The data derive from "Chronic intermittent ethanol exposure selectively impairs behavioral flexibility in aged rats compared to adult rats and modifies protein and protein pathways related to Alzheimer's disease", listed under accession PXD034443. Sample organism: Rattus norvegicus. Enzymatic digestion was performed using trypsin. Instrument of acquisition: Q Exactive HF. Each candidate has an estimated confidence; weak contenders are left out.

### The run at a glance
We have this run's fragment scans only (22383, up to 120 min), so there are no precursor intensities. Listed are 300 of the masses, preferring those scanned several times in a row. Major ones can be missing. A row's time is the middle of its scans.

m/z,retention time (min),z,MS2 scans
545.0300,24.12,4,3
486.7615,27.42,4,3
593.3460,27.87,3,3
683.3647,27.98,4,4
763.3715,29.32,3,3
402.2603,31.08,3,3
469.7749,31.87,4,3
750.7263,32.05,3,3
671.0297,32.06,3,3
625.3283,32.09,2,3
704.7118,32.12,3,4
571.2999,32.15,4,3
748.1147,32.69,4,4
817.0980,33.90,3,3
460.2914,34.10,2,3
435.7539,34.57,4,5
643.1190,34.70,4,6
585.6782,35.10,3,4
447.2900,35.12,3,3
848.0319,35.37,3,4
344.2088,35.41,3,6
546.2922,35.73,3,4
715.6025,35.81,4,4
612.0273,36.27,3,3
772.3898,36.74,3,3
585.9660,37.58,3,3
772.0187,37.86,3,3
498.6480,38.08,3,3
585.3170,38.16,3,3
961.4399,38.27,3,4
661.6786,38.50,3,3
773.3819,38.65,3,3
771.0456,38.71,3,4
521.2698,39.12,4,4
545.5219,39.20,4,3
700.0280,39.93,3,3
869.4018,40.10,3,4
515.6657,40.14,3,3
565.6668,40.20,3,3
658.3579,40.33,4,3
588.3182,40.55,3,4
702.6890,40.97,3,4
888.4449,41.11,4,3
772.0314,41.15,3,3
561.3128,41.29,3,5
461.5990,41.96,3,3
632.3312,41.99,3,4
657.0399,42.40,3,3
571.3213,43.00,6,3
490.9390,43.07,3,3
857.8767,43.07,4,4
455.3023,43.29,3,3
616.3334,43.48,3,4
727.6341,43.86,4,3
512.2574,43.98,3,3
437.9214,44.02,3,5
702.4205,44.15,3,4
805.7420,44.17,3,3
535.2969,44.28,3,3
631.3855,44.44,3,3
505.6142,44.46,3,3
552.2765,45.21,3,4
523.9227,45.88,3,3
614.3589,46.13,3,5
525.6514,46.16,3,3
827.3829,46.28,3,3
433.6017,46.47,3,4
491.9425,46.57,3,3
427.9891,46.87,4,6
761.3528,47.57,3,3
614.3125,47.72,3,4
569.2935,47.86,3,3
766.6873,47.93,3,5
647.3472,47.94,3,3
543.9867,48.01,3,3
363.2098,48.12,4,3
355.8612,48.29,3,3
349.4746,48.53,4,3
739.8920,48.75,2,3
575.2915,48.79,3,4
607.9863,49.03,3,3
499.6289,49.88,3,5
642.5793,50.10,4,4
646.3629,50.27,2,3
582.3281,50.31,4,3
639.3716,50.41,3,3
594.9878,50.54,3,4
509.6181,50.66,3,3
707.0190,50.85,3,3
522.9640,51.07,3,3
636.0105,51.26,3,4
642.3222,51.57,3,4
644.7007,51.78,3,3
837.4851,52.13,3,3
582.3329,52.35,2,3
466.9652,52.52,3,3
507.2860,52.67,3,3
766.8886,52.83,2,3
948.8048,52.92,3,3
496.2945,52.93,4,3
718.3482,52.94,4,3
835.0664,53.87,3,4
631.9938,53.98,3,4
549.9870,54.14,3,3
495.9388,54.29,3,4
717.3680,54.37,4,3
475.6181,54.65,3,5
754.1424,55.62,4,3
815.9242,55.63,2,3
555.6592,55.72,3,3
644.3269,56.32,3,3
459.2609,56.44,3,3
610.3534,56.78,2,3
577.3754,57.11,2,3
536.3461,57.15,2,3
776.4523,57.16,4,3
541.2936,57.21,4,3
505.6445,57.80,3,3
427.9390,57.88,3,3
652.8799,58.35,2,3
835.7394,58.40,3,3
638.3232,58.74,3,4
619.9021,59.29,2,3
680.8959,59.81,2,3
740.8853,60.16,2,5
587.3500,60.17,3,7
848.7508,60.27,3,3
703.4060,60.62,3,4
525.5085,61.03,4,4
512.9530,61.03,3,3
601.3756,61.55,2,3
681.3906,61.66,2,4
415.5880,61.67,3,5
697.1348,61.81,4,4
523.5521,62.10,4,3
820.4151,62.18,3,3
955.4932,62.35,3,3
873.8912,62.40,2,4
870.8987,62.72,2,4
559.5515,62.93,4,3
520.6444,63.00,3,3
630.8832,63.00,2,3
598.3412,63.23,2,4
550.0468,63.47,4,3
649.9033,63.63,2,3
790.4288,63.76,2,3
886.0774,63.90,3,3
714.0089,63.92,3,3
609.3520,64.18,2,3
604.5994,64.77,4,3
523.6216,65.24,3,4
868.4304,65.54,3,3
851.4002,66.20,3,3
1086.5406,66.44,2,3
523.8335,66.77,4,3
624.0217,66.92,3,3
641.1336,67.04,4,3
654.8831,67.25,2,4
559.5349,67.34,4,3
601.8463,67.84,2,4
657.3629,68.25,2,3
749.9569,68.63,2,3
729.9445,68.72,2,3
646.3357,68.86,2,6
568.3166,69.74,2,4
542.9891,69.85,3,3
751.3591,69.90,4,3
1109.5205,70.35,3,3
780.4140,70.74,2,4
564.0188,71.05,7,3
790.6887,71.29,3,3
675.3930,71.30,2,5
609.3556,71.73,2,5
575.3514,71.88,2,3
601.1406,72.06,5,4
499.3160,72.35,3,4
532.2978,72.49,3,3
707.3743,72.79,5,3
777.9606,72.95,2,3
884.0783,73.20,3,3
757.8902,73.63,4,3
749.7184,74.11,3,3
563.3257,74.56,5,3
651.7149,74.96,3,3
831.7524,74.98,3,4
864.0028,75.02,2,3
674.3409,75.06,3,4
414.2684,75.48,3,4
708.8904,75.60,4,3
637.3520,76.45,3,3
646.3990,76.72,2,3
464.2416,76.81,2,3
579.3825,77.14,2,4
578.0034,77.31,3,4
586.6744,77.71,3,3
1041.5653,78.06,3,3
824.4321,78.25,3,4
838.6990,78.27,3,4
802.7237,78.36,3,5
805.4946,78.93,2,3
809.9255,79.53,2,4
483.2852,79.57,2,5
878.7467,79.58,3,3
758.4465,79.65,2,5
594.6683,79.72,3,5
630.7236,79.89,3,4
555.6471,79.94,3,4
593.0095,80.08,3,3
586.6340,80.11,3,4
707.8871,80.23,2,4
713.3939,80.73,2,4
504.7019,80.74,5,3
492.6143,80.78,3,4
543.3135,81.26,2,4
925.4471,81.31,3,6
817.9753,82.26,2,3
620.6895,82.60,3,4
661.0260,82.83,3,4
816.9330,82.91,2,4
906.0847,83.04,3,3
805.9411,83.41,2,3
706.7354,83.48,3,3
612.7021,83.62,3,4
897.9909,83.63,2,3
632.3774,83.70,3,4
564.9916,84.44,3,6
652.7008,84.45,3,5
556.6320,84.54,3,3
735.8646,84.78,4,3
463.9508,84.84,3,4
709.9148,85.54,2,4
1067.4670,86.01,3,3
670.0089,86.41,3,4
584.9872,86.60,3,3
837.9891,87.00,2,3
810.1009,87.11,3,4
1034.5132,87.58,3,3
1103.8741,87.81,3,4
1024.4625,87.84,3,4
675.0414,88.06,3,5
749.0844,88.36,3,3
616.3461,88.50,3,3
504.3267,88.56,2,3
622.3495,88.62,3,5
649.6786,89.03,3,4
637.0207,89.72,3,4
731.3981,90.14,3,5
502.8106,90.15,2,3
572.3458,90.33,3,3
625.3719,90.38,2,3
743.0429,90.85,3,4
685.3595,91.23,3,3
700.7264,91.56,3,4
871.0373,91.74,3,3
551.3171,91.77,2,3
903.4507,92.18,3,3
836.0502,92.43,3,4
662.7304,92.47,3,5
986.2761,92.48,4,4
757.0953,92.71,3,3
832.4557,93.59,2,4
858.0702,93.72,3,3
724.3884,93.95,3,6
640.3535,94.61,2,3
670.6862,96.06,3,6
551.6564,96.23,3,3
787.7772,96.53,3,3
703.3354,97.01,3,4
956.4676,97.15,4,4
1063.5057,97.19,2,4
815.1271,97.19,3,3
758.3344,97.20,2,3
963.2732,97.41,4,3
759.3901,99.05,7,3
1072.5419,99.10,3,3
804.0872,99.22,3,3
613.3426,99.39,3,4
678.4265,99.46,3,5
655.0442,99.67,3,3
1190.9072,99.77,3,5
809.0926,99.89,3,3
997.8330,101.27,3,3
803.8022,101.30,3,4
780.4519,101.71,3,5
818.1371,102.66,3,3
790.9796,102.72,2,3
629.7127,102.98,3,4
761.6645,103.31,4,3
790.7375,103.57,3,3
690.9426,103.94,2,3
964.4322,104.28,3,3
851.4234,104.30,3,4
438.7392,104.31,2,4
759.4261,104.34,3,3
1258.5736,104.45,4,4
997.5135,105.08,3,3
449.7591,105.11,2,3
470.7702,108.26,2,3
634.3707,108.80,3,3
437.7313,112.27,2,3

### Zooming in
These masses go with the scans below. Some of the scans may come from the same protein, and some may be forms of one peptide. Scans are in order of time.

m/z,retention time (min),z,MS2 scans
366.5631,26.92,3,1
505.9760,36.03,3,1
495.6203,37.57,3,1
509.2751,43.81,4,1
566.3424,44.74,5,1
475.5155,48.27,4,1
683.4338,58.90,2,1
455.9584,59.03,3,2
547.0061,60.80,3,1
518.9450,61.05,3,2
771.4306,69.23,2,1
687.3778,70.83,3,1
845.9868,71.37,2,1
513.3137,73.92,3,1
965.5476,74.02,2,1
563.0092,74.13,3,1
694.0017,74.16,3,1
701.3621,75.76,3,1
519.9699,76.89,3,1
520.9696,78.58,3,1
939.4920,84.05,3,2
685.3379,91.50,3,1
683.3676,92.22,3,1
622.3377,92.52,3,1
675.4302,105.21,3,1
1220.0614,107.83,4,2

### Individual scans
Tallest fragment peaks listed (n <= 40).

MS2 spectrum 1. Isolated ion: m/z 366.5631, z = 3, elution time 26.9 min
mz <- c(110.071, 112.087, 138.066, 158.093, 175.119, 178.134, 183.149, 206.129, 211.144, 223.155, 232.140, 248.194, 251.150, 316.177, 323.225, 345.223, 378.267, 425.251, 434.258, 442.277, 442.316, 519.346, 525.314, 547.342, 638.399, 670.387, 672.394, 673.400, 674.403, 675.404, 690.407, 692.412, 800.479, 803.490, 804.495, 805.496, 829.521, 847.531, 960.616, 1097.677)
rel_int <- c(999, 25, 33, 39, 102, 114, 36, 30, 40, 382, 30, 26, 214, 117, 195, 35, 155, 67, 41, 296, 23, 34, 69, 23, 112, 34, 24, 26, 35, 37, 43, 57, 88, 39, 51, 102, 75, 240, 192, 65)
Putative peptide: [+304.2071]-HLTPLGR
Match confidence: fairly high, 95%
Identified fragments: 110.071 = immonium H; 112.087 = immonium R-NH3; 158.093 = y1-NH3; 175.119 = y1; 183.149 = internal-PL-CO; 211.144 = internal-PL; 232.140 = y2; 345.223 = y3; 425.251 = y4-NH3; 442.277 = b1; 525.314 = y5-H2O; 638.399 = b3-H2O; 1097.677 = precursor

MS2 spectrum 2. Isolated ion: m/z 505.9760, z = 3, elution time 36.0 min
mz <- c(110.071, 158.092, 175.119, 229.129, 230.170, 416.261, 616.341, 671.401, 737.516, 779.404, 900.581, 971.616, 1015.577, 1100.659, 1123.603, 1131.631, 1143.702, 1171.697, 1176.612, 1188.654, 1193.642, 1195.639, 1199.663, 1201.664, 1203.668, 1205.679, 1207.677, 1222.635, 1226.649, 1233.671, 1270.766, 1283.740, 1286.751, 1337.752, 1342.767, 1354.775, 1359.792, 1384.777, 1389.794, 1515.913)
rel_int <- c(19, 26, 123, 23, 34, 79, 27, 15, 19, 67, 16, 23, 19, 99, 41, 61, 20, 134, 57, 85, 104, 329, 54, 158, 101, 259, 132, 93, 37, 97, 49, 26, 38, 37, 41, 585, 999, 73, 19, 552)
Putative peptide: [+304.2071]-K[+304.2071]YAEAVAR
Match confidence: fairly high, 90%
Identified fragments: 158.092 = y1-NH3; 175.119 = y1; 229.129 = y2-NH3; 416.261 = y4; 616.341 = y6; 671.401 = b7(2+); 737.516 = b1; 779.404 = y7; 900.581 = b2; 971.616 = b3; 1100.659 = b4; 1143.702 = a5; 1171.697 = b5; 1270.766 = b6; 1515.913 = precursor

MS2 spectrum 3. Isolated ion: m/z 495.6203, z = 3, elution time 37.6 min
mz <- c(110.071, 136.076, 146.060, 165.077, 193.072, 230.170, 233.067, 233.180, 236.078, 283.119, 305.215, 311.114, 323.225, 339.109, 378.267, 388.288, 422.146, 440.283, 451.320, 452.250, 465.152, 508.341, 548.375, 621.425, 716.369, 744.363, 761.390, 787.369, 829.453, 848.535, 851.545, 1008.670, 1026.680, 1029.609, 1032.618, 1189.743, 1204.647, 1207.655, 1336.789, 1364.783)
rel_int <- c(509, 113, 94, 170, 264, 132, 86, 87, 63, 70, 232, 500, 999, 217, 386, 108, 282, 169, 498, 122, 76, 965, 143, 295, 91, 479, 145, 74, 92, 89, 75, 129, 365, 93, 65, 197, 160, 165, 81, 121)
Putative peptide: unknown

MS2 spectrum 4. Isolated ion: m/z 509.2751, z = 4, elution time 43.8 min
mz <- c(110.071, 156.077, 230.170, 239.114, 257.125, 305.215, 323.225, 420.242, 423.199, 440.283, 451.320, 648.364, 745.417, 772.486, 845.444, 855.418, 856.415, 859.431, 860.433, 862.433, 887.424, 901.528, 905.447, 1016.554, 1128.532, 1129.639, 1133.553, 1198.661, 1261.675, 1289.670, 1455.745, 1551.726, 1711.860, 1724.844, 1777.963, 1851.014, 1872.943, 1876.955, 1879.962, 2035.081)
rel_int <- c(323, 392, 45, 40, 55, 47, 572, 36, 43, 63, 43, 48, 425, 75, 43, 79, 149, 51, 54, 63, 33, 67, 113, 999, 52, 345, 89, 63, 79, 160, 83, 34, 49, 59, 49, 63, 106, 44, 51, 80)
Putative peptide: unidentified

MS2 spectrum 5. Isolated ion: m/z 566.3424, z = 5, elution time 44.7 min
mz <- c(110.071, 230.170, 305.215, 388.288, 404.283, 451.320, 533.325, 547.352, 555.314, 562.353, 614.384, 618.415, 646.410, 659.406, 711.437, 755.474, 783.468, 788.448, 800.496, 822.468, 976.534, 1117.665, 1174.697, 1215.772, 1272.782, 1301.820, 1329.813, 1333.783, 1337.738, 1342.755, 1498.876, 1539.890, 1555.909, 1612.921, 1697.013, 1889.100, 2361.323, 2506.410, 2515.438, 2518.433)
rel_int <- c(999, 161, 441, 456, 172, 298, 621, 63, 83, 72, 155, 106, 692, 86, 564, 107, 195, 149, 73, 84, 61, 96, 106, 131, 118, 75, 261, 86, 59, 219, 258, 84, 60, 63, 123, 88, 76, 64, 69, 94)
Putative peptide: [+304.2071]-VELHK[+304.2071]NPEK[+304.2071]EPYK[+304.2071]
Match confidence: high, 99%
Identified fragments: 110.071 = immonium H; 305.215 = whole tag; 404.283 = b1; 451.320 = y1; 533.325 = b2; 547.352 = internal-K[+304.2071]N; 562.353 = internal-EK[+304.2071]; 614.384 = y2; 618.415 = a3; 646.410 = b3; 659.406 = internal-PEK[+304.2071]; 711.437 = y3; 755.474 = a4; 783.468 = b4; 788.448 = internal-PEK[+304.2071]E; 822.468 = y4-H2O; 1215.772 = b5; 1272.782 = y5; 1301.820 = a6; 1329.813 = b6; 1498.876 = y7; 1555.909 = b8; 1612.921 = y8

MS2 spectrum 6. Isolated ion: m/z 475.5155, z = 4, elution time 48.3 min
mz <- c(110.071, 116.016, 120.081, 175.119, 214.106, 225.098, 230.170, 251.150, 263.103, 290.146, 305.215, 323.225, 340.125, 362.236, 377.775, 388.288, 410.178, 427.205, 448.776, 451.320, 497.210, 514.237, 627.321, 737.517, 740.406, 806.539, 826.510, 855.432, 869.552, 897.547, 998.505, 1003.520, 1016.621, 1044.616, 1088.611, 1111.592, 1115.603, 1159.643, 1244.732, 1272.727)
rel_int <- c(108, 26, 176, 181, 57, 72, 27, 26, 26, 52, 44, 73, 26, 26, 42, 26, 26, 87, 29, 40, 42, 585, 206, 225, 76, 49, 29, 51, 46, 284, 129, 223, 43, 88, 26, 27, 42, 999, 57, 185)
Putative peptide: [+304.2071]-K[+304.2071]C[+57.0215]FDLISHDR
Match confidence: high, 99%
Identified fragments: 110.071 = immonium H; 120.081 = immonium F; 175.119 = y1; 214.106 = y3(2+); 225.098 = internal-SH; 263.103 = internal-FD; 290.146 = y2; 305.215 = whole tag; 340.125 = internal-SHD; 410.178 = y3-NH3; 427.205 = y3; 497.210 = y4-NH3; 514.237 = y4; 627.321 = y5; 737.517 = b1; 740.406 = y6; 855.432 = y7; 869.552 = a2; 897.547 = b2; 1016.621 = a3; 1044.616 = b3; 1159.643 = b4; 1244.732 = a5; 1272.727 = b5

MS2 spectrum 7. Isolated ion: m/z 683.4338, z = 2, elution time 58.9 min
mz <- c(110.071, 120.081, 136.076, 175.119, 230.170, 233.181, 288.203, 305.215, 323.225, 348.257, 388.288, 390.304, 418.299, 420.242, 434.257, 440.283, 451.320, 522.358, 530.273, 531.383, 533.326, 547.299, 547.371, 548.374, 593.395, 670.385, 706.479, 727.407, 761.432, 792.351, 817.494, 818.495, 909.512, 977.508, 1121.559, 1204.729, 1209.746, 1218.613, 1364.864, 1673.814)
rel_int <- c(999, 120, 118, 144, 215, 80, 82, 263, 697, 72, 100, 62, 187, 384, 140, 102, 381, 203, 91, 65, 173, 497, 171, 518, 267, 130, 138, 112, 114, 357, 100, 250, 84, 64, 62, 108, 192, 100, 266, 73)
Putative peptide: [+304.2071]-IITADPK[+304.2071]
Match confidence: high, 98%
Identified fragments: 305.215 = whole tag; 390.304 = a1; 418.299 = b1; 451.320 = y1; 531.383 = b2; 548.374 = y2; 818.495 = b5

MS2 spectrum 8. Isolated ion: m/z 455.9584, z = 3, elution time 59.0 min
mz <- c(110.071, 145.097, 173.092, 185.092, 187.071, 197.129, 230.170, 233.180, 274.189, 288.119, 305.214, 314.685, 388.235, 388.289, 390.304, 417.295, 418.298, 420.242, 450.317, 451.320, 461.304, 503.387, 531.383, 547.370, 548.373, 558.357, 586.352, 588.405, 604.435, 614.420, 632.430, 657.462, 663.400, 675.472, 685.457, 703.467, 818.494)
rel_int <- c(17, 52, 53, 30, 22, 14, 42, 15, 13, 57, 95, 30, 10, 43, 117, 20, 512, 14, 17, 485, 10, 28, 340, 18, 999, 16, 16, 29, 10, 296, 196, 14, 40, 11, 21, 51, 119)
The same neutral mass as scan 7, in a different charge state and at about the same time. The peaks in common include that scan's b1, b2, b5, y1 and y2.
Putative peptide: [+304.2071]-IITADPK[+304.2071]
Match confidence: high, 99%
Identified fragments: 145.097 = internal-TA-CO; 173.092 = internal-TA; 187.071 = internal-AD; 288.119 = internal-TAD; 305.214 = whole tag; 390.304 = a1; 418.298 = b1; 451.320 = y1; 503.387 = a2; 531.383 = b2; 548.373 = y2; 604.435 = a3; 614.420 = b3-H2O; 632.430 = b3; 663.400 = y3; 675.472 = a4; 685.457 = b4-H2O; 703.467 = b4; 818.494 = b5

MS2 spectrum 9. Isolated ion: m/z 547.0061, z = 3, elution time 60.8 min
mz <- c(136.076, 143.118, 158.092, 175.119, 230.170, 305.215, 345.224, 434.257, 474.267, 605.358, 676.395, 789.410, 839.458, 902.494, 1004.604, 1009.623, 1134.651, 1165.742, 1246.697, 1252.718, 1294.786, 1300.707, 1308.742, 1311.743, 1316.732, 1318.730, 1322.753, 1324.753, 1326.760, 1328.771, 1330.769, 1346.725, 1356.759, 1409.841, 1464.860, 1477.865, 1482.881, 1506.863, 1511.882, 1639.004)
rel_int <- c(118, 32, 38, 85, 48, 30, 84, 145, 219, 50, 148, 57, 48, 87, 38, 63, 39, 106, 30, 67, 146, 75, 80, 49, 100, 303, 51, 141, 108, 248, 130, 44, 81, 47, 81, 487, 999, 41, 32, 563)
Putative peptide: [+304.2071]-K[+304.2071]LSLDELGR
Match confidence: high, 99%
Identified fragments: 158.092 = y1-NH3; 175.119 = y1; 305.215 = whole tag; 345.224 = y3; 474.267 = y4; 789.410 = y7; 902.494 = y8; 1165.742 = b5; 1294.786 = b6; 1639.004 = precursor

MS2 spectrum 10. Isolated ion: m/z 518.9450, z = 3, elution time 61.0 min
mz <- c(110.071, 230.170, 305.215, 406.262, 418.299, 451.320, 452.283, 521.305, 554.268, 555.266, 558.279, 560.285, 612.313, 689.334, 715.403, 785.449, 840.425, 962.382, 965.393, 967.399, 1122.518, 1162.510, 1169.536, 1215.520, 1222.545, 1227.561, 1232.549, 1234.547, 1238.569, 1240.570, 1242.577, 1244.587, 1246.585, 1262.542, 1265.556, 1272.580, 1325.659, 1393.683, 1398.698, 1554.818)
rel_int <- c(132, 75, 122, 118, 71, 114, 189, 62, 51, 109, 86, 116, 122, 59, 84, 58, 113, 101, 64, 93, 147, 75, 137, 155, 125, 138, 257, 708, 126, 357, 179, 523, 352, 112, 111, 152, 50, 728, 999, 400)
Putative peptide: no peptide assigned

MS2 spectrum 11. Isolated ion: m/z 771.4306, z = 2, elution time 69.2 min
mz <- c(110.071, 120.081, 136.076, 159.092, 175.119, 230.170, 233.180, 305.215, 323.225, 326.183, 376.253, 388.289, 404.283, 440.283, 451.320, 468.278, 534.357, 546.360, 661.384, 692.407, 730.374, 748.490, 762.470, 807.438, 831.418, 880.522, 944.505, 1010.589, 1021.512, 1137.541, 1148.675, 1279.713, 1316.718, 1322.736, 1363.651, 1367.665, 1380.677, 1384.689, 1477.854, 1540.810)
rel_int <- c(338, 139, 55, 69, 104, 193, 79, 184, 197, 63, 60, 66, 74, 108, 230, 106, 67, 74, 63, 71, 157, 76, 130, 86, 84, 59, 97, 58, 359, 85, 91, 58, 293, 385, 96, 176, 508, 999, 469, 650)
Putative peptide: [+304.2071]-YFDTLM[+15.9949]K[+304.2071]
Match confidence: fairly high, 90%
Identified fragments: 120.081 = immonium F; 136.076 = immonium Y; 305.215 = whole tag; 440.283 = a1; 451.320 = y1; 468.278 = b1; 534.357 = y2-CH4SO; 730.374 = b3; 748.490 = y4-CH4SO; 831.418 = b4; 944.505 = b5; 1010.589 = y6-CH4SO

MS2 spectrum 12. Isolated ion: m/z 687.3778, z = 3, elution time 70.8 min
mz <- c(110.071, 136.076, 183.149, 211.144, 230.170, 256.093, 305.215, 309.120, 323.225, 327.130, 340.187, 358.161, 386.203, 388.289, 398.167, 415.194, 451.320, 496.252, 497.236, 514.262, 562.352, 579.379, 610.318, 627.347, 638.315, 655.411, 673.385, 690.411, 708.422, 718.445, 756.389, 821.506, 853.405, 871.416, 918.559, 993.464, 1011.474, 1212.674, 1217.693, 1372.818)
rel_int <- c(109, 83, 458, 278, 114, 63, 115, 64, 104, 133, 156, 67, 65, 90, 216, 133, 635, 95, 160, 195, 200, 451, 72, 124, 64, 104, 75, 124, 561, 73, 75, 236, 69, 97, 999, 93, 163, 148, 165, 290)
Putative peptide: QSQAVIEDASLPLEQK[+304.2071]
Match confidence: high, 99%
Identified fragments: 183.149 = internal-LP-CO; 211.144 = internal-LP; 305.215 = whole tag; 327.130 = b3-NH3; 340.187 = internal-PLE; 358.161 = internal-IED; 386.203 = internal-SQAV; 398.167 = b4-NH3; 415.194 = b4; 451.320 = y1; 496.252 = b5-H2O; 497.236 = b5-NH3; 514.262 = b5; 562.352 = y2-NH3; 579.379 = y2; 610.318 = b6-NH3; 627.347 = b6; 690.411 = y3-H2O; 708.422 = y3; 756.389 = b7; 821.506 = y4; 853.405 = b8-H2O; 871.416 = b8; 918.559 = y5; 1011.474 = b10-H2O

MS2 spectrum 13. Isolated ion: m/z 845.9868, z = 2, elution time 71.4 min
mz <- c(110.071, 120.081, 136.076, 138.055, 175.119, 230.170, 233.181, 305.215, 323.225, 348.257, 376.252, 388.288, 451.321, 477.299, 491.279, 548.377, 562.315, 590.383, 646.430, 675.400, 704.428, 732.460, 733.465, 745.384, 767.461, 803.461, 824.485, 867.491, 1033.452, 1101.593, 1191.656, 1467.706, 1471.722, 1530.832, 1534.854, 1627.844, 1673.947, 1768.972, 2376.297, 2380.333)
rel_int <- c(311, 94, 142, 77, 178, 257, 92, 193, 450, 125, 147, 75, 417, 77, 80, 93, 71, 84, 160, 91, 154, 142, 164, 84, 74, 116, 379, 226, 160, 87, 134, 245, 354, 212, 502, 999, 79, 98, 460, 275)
Putative peptide: [+304.2071]-ATINYPFEK[+304.2071]
Match confidence: high, 99%
Identified fragments: 120.081 = immonium F; 136.076 = immonium Y; 305.215 = whole tag; 348.257 = a1; 376.252 = b1; 451.321 = y1; 477.299 = b2; 590.383 = b3; 704.428 = b4; 824.485 = y4; 867.491 = b5; 1101.593 = y6

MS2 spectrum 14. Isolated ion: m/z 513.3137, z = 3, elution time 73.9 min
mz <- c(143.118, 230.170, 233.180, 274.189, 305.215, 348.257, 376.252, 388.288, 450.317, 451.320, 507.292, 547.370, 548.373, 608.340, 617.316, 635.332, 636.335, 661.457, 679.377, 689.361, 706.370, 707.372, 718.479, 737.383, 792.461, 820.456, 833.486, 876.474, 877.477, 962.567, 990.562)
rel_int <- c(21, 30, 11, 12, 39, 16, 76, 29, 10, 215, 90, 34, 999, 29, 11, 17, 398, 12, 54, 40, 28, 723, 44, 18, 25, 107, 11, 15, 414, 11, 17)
Putative peptide: [+304.2071]-AMEAIGLPK[+304.2071]
Match confidence: high, 99%
Identified fragments: 305.215 = whole tag; 348.257 = a1; 376.252 = b1; 451.320 = y1; 507.292 = b2; 548.373 = y2; 608.340 = a3; 636.335 = b3; 661.457 = y3; 679.377 = a4; 689.361 = b4-H2O; 707.372 = b4; 718.479 = y4; 792.461 = a5; 820.456 = b5; 877.477 = b6; 962.567 = a7; 990.562 = b7

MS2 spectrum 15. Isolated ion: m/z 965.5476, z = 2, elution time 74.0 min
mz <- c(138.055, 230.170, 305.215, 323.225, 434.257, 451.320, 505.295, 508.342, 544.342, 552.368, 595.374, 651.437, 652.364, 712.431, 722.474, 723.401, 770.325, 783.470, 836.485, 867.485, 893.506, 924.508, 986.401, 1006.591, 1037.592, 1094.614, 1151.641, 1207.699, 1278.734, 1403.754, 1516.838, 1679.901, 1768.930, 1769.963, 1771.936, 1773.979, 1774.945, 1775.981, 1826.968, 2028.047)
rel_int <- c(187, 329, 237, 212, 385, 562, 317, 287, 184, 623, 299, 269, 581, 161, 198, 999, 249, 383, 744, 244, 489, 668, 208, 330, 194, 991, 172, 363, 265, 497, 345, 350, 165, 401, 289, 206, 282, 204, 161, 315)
Putative peptide: [+304.2071]-EAFAIGLGGGSASGK[+304.2071]
Match confidence: high, 99%
Identified fragments: 305.215 = whole tag; 434.257 = b1; 451.320 = y1; 505.295 = b2; 508.342 = y2; 595.374 = y3; 652.364 = b3; 723.401 = b4; 836.485 = b5; 867.485 = y7; 893.506 = b6; 924.508 = y8; 1006.591 = b7; 1037.592 = y9; 1094.614 = y10; 1207.699 = y11; 1278.734 = y12

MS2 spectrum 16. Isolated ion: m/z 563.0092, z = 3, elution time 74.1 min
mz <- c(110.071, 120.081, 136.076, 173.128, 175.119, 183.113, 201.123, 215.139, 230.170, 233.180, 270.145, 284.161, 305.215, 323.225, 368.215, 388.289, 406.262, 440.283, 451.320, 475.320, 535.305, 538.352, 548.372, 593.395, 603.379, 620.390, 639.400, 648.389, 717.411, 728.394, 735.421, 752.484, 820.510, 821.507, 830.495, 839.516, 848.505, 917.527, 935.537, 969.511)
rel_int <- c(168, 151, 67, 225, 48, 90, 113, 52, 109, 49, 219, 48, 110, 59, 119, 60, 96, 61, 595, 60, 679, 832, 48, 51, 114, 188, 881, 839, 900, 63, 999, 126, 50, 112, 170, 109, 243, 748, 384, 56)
Putative peptide: [+304.2071]-TEISLSLTSK[+304.2071]
Match confidence: high, 99%
Identified fragments: 173.128 = internal-IS-CO; 183.113 = internal-IS-H2O; 201.123 = internal-IS; 215.139 = internal-LT; 305.215 = whole tag; 406.262 = b1; 451.320 = y1; 535.305 = b2; 538.352 = y2; 620.390 = a3; 639.400 = y3; 648.389 = b3; 717.411 = b4-H2O; 735.421 = b4; 752.484 = y4; 820.510 = a5; 821.507 = y5-H2O; 830.495 = b5-H2O; 839.516 = y5; 848.505 = b5; 917.527 = b6-H2O; 935.537 = b6

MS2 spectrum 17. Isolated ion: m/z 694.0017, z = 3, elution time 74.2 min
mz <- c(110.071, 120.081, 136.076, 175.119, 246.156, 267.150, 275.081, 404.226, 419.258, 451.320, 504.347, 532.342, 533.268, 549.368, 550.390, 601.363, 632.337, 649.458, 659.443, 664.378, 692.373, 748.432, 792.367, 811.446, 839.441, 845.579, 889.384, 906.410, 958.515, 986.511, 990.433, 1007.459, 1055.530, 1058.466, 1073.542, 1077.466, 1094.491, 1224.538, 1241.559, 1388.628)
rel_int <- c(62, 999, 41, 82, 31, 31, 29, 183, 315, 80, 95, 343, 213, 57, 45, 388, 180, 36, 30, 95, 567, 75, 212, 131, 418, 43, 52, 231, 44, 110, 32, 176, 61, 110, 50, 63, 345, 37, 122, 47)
Putative peptide: [+304.2071]-NIC[+57.0215]FFSTNC[+57.0215]VEGTAR
Match confidence: high, 99%
Identified fragments: 120.081 = immonium F; 175.119 = y1; 246.156 = y2; 275.081 = internal-NC[+57.0215]; 404.226 = y4; 419.258 = b1; 504.347 = a2; 532.342 = b2; 533.268 = y5; 632.337 = y6; 664.378 = a3; 692.373 = b3; 792.367 = y7; 811.446 = a4; 839.441 = b4; 889.384 = y8-NH3; 906.410 = y8; 958.515 = a5; 986.511 = b5; 990.433 = y9-NH3; 1007.459 = y9; 1055.530 = b6-H2O; 1073.542 = b6; 1077.466 = y10-NH3; 1094.491 = y10; 1224.538 = y11-NH3; 1241.559 = y11; 1388.628 = y12

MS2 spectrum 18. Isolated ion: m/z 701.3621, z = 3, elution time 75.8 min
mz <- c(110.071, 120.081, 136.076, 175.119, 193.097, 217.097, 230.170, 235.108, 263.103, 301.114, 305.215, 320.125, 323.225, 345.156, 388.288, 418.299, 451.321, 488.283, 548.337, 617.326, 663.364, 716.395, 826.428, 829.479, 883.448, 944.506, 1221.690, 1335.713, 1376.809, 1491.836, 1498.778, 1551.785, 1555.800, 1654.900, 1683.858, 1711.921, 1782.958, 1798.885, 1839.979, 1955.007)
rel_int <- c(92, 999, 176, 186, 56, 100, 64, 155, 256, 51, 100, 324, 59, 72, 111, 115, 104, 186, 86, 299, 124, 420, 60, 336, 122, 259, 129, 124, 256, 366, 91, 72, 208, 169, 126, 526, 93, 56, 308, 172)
Putative peptide: FDGAGYDK[+304.2071]DLVEALER
Match confidence: high, 99%
Identified fragments: 120.081 = immonium F; 136.076 = immonium Y; 175.119 = y1; 235.108 = a2; 263.103 = b2; 301.114 = internal-DGAG; 305.215 = whole tag; 320.125 = b3; 488.283 = y4; 548.337 = internal-DK[+304.2071]; 617.326 = y5; 663.364 = internal-DK[+304.2071]D; 716.395 = y6; 826.428 = internal-YDK[+304.2071]D; 829.479 = y7; 944.506 = y8; 1376.809 = y9; 1491.836 = y10; 1654.900 = y11; 1711.921 = y12; 1782.958 = y13; 1839.979 = y14; 1955.007 = y15

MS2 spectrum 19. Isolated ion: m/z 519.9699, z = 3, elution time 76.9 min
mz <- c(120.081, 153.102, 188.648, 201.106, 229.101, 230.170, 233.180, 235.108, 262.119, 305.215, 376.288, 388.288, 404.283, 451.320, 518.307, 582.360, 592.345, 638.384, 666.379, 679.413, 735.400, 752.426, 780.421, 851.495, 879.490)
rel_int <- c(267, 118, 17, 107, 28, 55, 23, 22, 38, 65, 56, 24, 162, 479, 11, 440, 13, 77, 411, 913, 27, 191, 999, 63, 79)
Putative peptide: [+304.2071]-VDFNVPMK[+304.2071]
Match confidence: high, 99%
Identified fragments: 120.081 = immonium F; 201.106 = internal-PM-CO; 229.101 = internal-PM; 262.119 = internal-FN; 305.215 = whole tag; 376.288 = a1; 404.283 = b1; 451.320 = y1; 582.360 = y2; 638.384 = a3; 666.379 = b3; 679.413 = y3; 752.426 = a4; 780.421 = b4; 851.495 = a5; 879.490 = b5

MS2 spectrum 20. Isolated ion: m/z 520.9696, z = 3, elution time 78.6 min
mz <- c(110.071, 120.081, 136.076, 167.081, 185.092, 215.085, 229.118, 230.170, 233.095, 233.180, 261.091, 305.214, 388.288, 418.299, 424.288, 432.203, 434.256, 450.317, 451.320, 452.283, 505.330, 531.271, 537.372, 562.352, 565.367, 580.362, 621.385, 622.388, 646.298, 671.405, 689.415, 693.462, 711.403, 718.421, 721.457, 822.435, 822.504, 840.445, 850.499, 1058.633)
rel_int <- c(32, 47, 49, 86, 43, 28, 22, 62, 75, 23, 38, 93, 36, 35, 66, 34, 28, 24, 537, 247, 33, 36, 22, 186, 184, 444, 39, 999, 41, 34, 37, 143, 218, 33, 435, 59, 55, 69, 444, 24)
Putative peptide: [+304.2071]-FLGVEMEK[+304.2071]
Match confidence: high, 99%
Identified fragments: 120.081 = immonium F; 229.118 = internal-VE; 233.095 = internal-EM-CO; 261.091 = internal-EM; 305.214 = whole tag; 424.288 = a1; 451.320 = y1; 452.283 = b1; 537.372 = a2; 562.352 = y2-H2O; 565.367 = b2; 580.362 = y2; 622.388 = b3; 693.462 = a4; 711.403 = y3; 721.457 = b4; 822.435 = y4-H2O; 822.504 = a5; 840.445 = y4; 850.499 = b5

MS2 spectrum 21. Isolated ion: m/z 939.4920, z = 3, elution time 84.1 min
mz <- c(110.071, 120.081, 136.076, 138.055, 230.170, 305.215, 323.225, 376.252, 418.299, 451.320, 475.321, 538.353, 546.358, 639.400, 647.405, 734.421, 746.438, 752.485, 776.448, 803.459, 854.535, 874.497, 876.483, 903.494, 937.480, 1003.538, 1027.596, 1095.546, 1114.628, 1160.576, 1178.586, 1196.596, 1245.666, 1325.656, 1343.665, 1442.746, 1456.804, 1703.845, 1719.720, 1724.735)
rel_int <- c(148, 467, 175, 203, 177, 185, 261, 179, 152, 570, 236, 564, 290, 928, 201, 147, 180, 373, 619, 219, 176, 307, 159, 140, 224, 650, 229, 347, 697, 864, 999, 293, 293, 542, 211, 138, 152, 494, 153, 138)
Putative peptide: [+304.2071]-AVATEC[+57.0215]GTTFFNVSSSTLTSK[+304.2071]
Match confidence: high, 99%
Identified fragments: 120.081 = immonium F; 305.215 = whole tag; 376.252 = b1; 451.320 = y1; 475.321 = b2; 538.353 = y2; 546.358 = b3; 639.400 = y3; 647.405 = b4; 752.485 = y4; 776.448 = b5; 1027.596 = y7; 1114.628 = y8; 1456.804 = y11-H2O

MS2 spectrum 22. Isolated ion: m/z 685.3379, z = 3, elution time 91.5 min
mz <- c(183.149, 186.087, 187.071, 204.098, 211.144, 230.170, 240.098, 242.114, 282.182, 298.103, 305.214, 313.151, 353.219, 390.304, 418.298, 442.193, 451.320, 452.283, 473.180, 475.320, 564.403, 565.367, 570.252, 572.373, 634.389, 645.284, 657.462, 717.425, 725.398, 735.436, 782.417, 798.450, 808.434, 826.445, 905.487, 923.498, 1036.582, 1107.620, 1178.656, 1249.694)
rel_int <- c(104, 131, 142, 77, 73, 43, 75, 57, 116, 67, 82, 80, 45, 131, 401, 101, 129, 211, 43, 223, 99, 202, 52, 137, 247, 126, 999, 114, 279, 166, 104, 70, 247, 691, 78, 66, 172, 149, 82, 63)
Putative peptide: [+304.2071]-FLC[+57.0215]TPLAAAC[+57.0215]PSGAEQG
Match confidence: high, 99%
Identified fragments: 186.087 = y2-H2O; 187.071 = y2-NH3; 204.098 = y2; 242.114 = internal-PSG; 282.182 = internal-PLA; 305.214 = whole tag; 313.151 = internal-PSGA; 353.219 = internal-PLAA; 442.193 = internal-PSGAE; 452.283 = b1; 565.367 = b2; 570.252 = internal-PSGAEQ; 645.284 = y7; 725.398 = b3; 798.450 = a4; 808.434 = b4-H2O; 826.445 = b4; 905.487 = b5-H2O; 923.498 = b5; 1036.582 = b6; 1107.620 = b7; 1178.656 = b8; 1249.694 = b9

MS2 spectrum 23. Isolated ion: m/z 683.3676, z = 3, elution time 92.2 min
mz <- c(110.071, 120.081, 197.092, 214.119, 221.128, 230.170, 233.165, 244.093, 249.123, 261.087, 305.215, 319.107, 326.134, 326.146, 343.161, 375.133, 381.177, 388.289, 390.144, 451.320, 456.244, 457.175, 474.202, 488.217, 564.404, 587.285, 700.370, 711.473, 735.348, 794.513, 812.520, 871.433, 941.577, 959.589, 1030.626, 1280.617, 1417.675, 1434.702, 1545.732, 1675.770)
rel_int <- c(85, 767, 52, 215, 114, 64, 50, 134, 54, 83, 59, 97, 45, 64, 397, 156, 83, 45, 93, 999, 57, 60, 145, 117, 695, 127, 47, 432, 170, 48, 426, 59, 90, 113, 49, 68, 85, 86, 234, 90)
Putative peptide: VNEMIIGGGM[+15.9949]AFTFLK[+304.2071]
Match confidence: high, 99%
Identified fragments: 120.081 = immonium F; 197.092 = b2-NH3; 214.119 = b2; 221.128 = internal-FT-CO; 244.093 = internal-NE; 249.123 = internal-FT; 305.215 = whole tag; 319.107 = internal-GGGM[+15.9949]; 326.134 = b3-NH3; 343.161 = b3; 375.133 = internal-NEM; 451.320 = y1; 457.175 = b4-NH3; 474.202 = b4; 488.217 = internal-NEMI; 564.404 = y2; 587.285 = b5; 700.370 = b6; 711.473 = y3; 794.513 = y4-H2O; 812.520 = y4; 871.433 = b9; 941.577 = y5-H2O; 959.589 = y5; 1030.626 = y6

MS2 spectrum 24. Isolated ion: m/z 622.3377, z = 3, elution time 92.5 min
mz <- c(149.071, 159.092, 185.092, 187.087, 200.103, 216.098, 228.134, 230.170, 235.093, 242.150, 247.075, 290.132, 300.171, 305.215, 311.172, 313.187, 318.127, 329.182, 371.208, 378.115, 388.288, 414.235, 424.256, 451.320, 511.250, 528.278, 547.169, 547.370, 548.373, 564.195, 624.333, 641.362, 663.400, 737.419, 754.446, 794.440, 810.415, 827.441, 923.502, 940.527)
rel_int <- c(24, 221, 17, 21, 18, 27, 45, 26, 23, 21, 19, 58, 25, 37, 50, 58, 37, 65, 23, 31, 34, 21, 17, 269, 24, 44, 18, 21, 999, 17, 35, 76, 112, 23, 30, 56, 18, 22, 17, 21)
Putative peptide: INTLQAIWMMDPK[+304.2071]
Match confidence: high, 99%
Identified fragments: 159.092 = immonium W; 200.103 = internal-QA; 216.098 = internal-NT; 228.134 = b2; 242.150 = internal-LQ; 247.075 = internal-MD; 290.132 = internal-WM-CO; 300.171 = internal-IW; 305.215 = whole tag; 311.172 = b3-H2O; 313.187 = internal-LQA; 318.127 = internal-WM; 329.182 = b3; 371.208 = internal-AIW; 378.115 = internal-MMD; 414.235 = internal-TLQA; 424.256 = b4-H2O; 451.320 = y1; 548.373 = y2; 564.195 = internal-WMMD; 624.333 = b6-NH3; 641.362 = b6; 663.400 = y3; 737.419 = b7-NH3; 754.446 = b7; 794.440 = y4; 923.502 = b8-NH3; 940.527 = b8

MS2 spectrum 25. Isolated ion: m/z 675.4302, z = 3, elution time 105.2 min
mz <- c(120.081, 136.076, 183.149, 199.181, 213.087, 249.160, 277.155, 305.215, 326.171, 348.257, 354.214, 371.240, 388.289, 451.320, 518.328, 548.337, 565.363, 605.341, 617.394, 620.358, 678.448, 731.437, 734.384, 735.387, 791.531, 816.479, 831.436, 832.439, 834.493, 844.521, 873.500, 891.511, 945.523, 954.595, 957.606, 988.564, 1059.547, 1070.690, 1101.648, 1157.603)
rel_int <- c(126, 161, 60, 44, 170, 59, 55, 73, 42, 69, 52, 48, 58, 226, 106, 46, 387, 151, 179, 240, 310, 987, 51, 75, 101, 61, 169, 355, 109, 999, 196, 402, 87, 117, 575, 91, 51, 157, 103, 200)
Putative peptide: [+304.2071]-VNVNLLIYLLNK[+304.2071]
Match confidence: high, 99%
Identified fragments: 136.076 = immonium Y; 249.160 = internal-IY-CO; 277.155 = internal-IY; 305.215 = whole tag; 451.320 = y1; 518.328 = b2; 548.337 = y2-NH3; 565.363 = y2; 617.394 = b3; 678.448 = y3; 731.437 = b4; 791.531 = y4; 844.521 = b5; 954.595 = y5; 957.606 = b6; 1070.690 = b7

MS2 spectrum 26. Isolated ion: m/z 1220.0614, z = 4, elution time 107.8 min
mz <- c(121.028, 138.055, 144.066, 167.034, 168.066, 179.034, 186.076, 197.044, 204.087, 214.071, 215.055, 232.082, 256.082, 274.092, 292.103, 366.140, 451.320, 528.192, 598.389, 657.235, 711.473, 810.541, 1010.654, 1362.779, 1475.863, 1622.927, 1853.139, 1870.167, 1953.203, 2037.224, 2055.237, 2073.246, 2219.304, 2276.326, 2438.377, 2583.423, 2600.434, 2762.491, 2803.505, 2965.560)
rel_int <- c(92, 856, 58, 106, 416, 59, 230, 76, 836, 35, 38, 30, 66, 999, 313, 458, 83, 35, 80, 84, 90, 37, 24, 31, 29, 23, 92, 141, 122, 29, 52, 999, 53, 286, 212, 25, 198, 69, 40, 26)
Putative peptide: [+304.2071]-LGVTN[+3007.0580]ASLVLFK[+304.2071]
Match confidence: fairly high, 90%
Identified fragments: 138.055 = HexNAc fragment; 144.066 = HexNAc fragment; 168.066 = HexNAc-2H2O; 186.076 = HexNAc-H2O; 204.087 = HexNAc; 274.092 = NeuAc-H2O; 292.103 = NeuAc; 366.140 = HexHexNAc; 451.320 = y1; 528.192 = Hex2HexNAc; 598.389 = y2; 657.235 = HexHexNAcNeuAc; 711.473 = y3; 810.541 = y4; 1010.654 = y6; 1870.167 = Y0; 2073.246 = Y1; 2219.304 = Y1+Fuc; 2276.326 = Y2; 2438.377 = Y3; 2600.434 = Y4; 2762.491 = Y5

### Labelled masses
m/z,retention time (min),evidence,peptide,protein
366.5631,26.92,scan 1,[+304.2071]-HLTPLGR,Lsamp
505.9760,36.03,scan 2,[+304.2071]-K[+304.2071]YAEAVAR,Pgk1
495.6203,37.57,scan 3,unlabelled,-
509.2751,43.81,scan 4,unlabelled,-
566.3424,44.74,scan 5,[+304.2071]-VELHK[+304.2071]NPEK[+304.2071]EPYK[+304.2071],Kifbp
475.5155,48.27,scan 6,[+304.2071]-K[+304.2071]C[+57.0215]FDLISHDR,Asap2
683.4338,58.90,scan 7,[+304.2071]-IITADPK[+304.2071],Kifbp
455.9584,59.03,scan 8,[+304.2071]-IITADPK[+304.2071],Kifbp
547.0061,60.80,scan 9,[+304.2071]-K[+304.2071]LSLDELGR,Atp1a2
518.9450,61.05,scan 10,unlabelled,-
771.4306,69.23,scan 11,[+304.2071]-YFDTLM[+15.9949]K[+304.2071],Iqgap2
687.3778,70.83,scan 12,QSQAVIEDASLPLEQK[+304.2071],Iqgap2
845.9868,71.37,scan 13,[+304.2071]-ATINYPFEK[+304.2071],Ndufs8
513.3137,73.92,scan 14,[+304.2071]-AMEAIGLPK[+304.2071],Iqgap2
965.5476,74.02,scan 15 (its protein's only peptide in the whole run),[+304.2071]-EAFAIGLGGGSASGK[+304.2071],Uckl1 (rests on one peptide)
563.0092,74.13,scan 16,[+304.2071]-TEISLSLTSK[+304.2071],Iqgap2
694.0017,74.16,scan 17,[+304.2071]-NIC[+57.0215]FFSTNC[+57.0215]VEGTAR,Atp1a2
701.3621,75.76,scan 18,FDGAGYDK[+304.2071]DLVEALER,Katnal1
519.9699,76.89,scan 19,[+304.2071]-VDFNVPMK[+304.2071],Pgk1
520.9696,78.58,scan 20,[+304.2071]-FLGVEMEK[+304.2071],Iqgap2
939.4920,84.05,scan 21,[+304.2071]-AVATEC[+57.0215]GTTFFNVSSSTLTSK[+304.2071],Katnal1
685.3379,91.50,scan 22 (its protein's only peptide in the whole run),[+304.2071]-FLC[+57.0215]TPLAAAC[+57.0215]PSGAEQG,Nptxr (rests on one peptide)
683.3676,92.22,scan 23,VNEMIIGGGM[+15.9949]AFTFLK[+304.2071],Pgk1
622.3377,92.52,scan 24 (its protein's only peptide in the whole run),INTLQAIWMMDPK[+304.2071],Trap1 (rests on one peptide)
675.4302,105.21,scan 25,[+304.2071]-VNVNLLIYLLNK[+304.2071],Iqgap2
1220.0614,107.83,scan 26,[+304.2071]-LGVTN[+3007.0580]ASLVLFK[+304.2071],a variant or close relative of Lsamp

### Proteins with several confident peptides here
- Scans 1 and 26: 2 peptides of Limbic system-associated membrane protein (Lsamp, Q62813) or of its close relatives.
- Scans 2, 19 and 23: 3 peptides of Phosphoglycerate kinase 1 (Pgk1, P16617). These scans cover residues 23-30, 231-246 and 323-330 of its 417 residues.
- Scans 5, 7 and 8: 2 peptides of KIF-binding protein (Kifbp, Q4G074). These scans cover residues 22-34 and 553-559 of its 617 residues.
- Scans 9 and 17: 2 peptides of Sodium/potassium-transporting ATPase subunit alpha-2 (Atp1a2, P06686). These scans cover residues 43-51 and 239-253 of its 1020 residues.
- Scans 11, 12, 14, 16, 20 and 25: 6 peptides of IQ motif containing GTPase activating protein 2 (Iqgap2, A0A8I6AM38). These scans cover residues 119-127, 579-585, 1276-1285, 1355-1370, 1525-1532 and 1559-1570 of its 1575 residues.
- Scans 18 and 21: 2 peptides of Katanin p60 ATPase-containing subunit A-like 1 (Katnal1, Q5XIK7). These scans cover residues 179-194 and 258-278 of its 488 residues.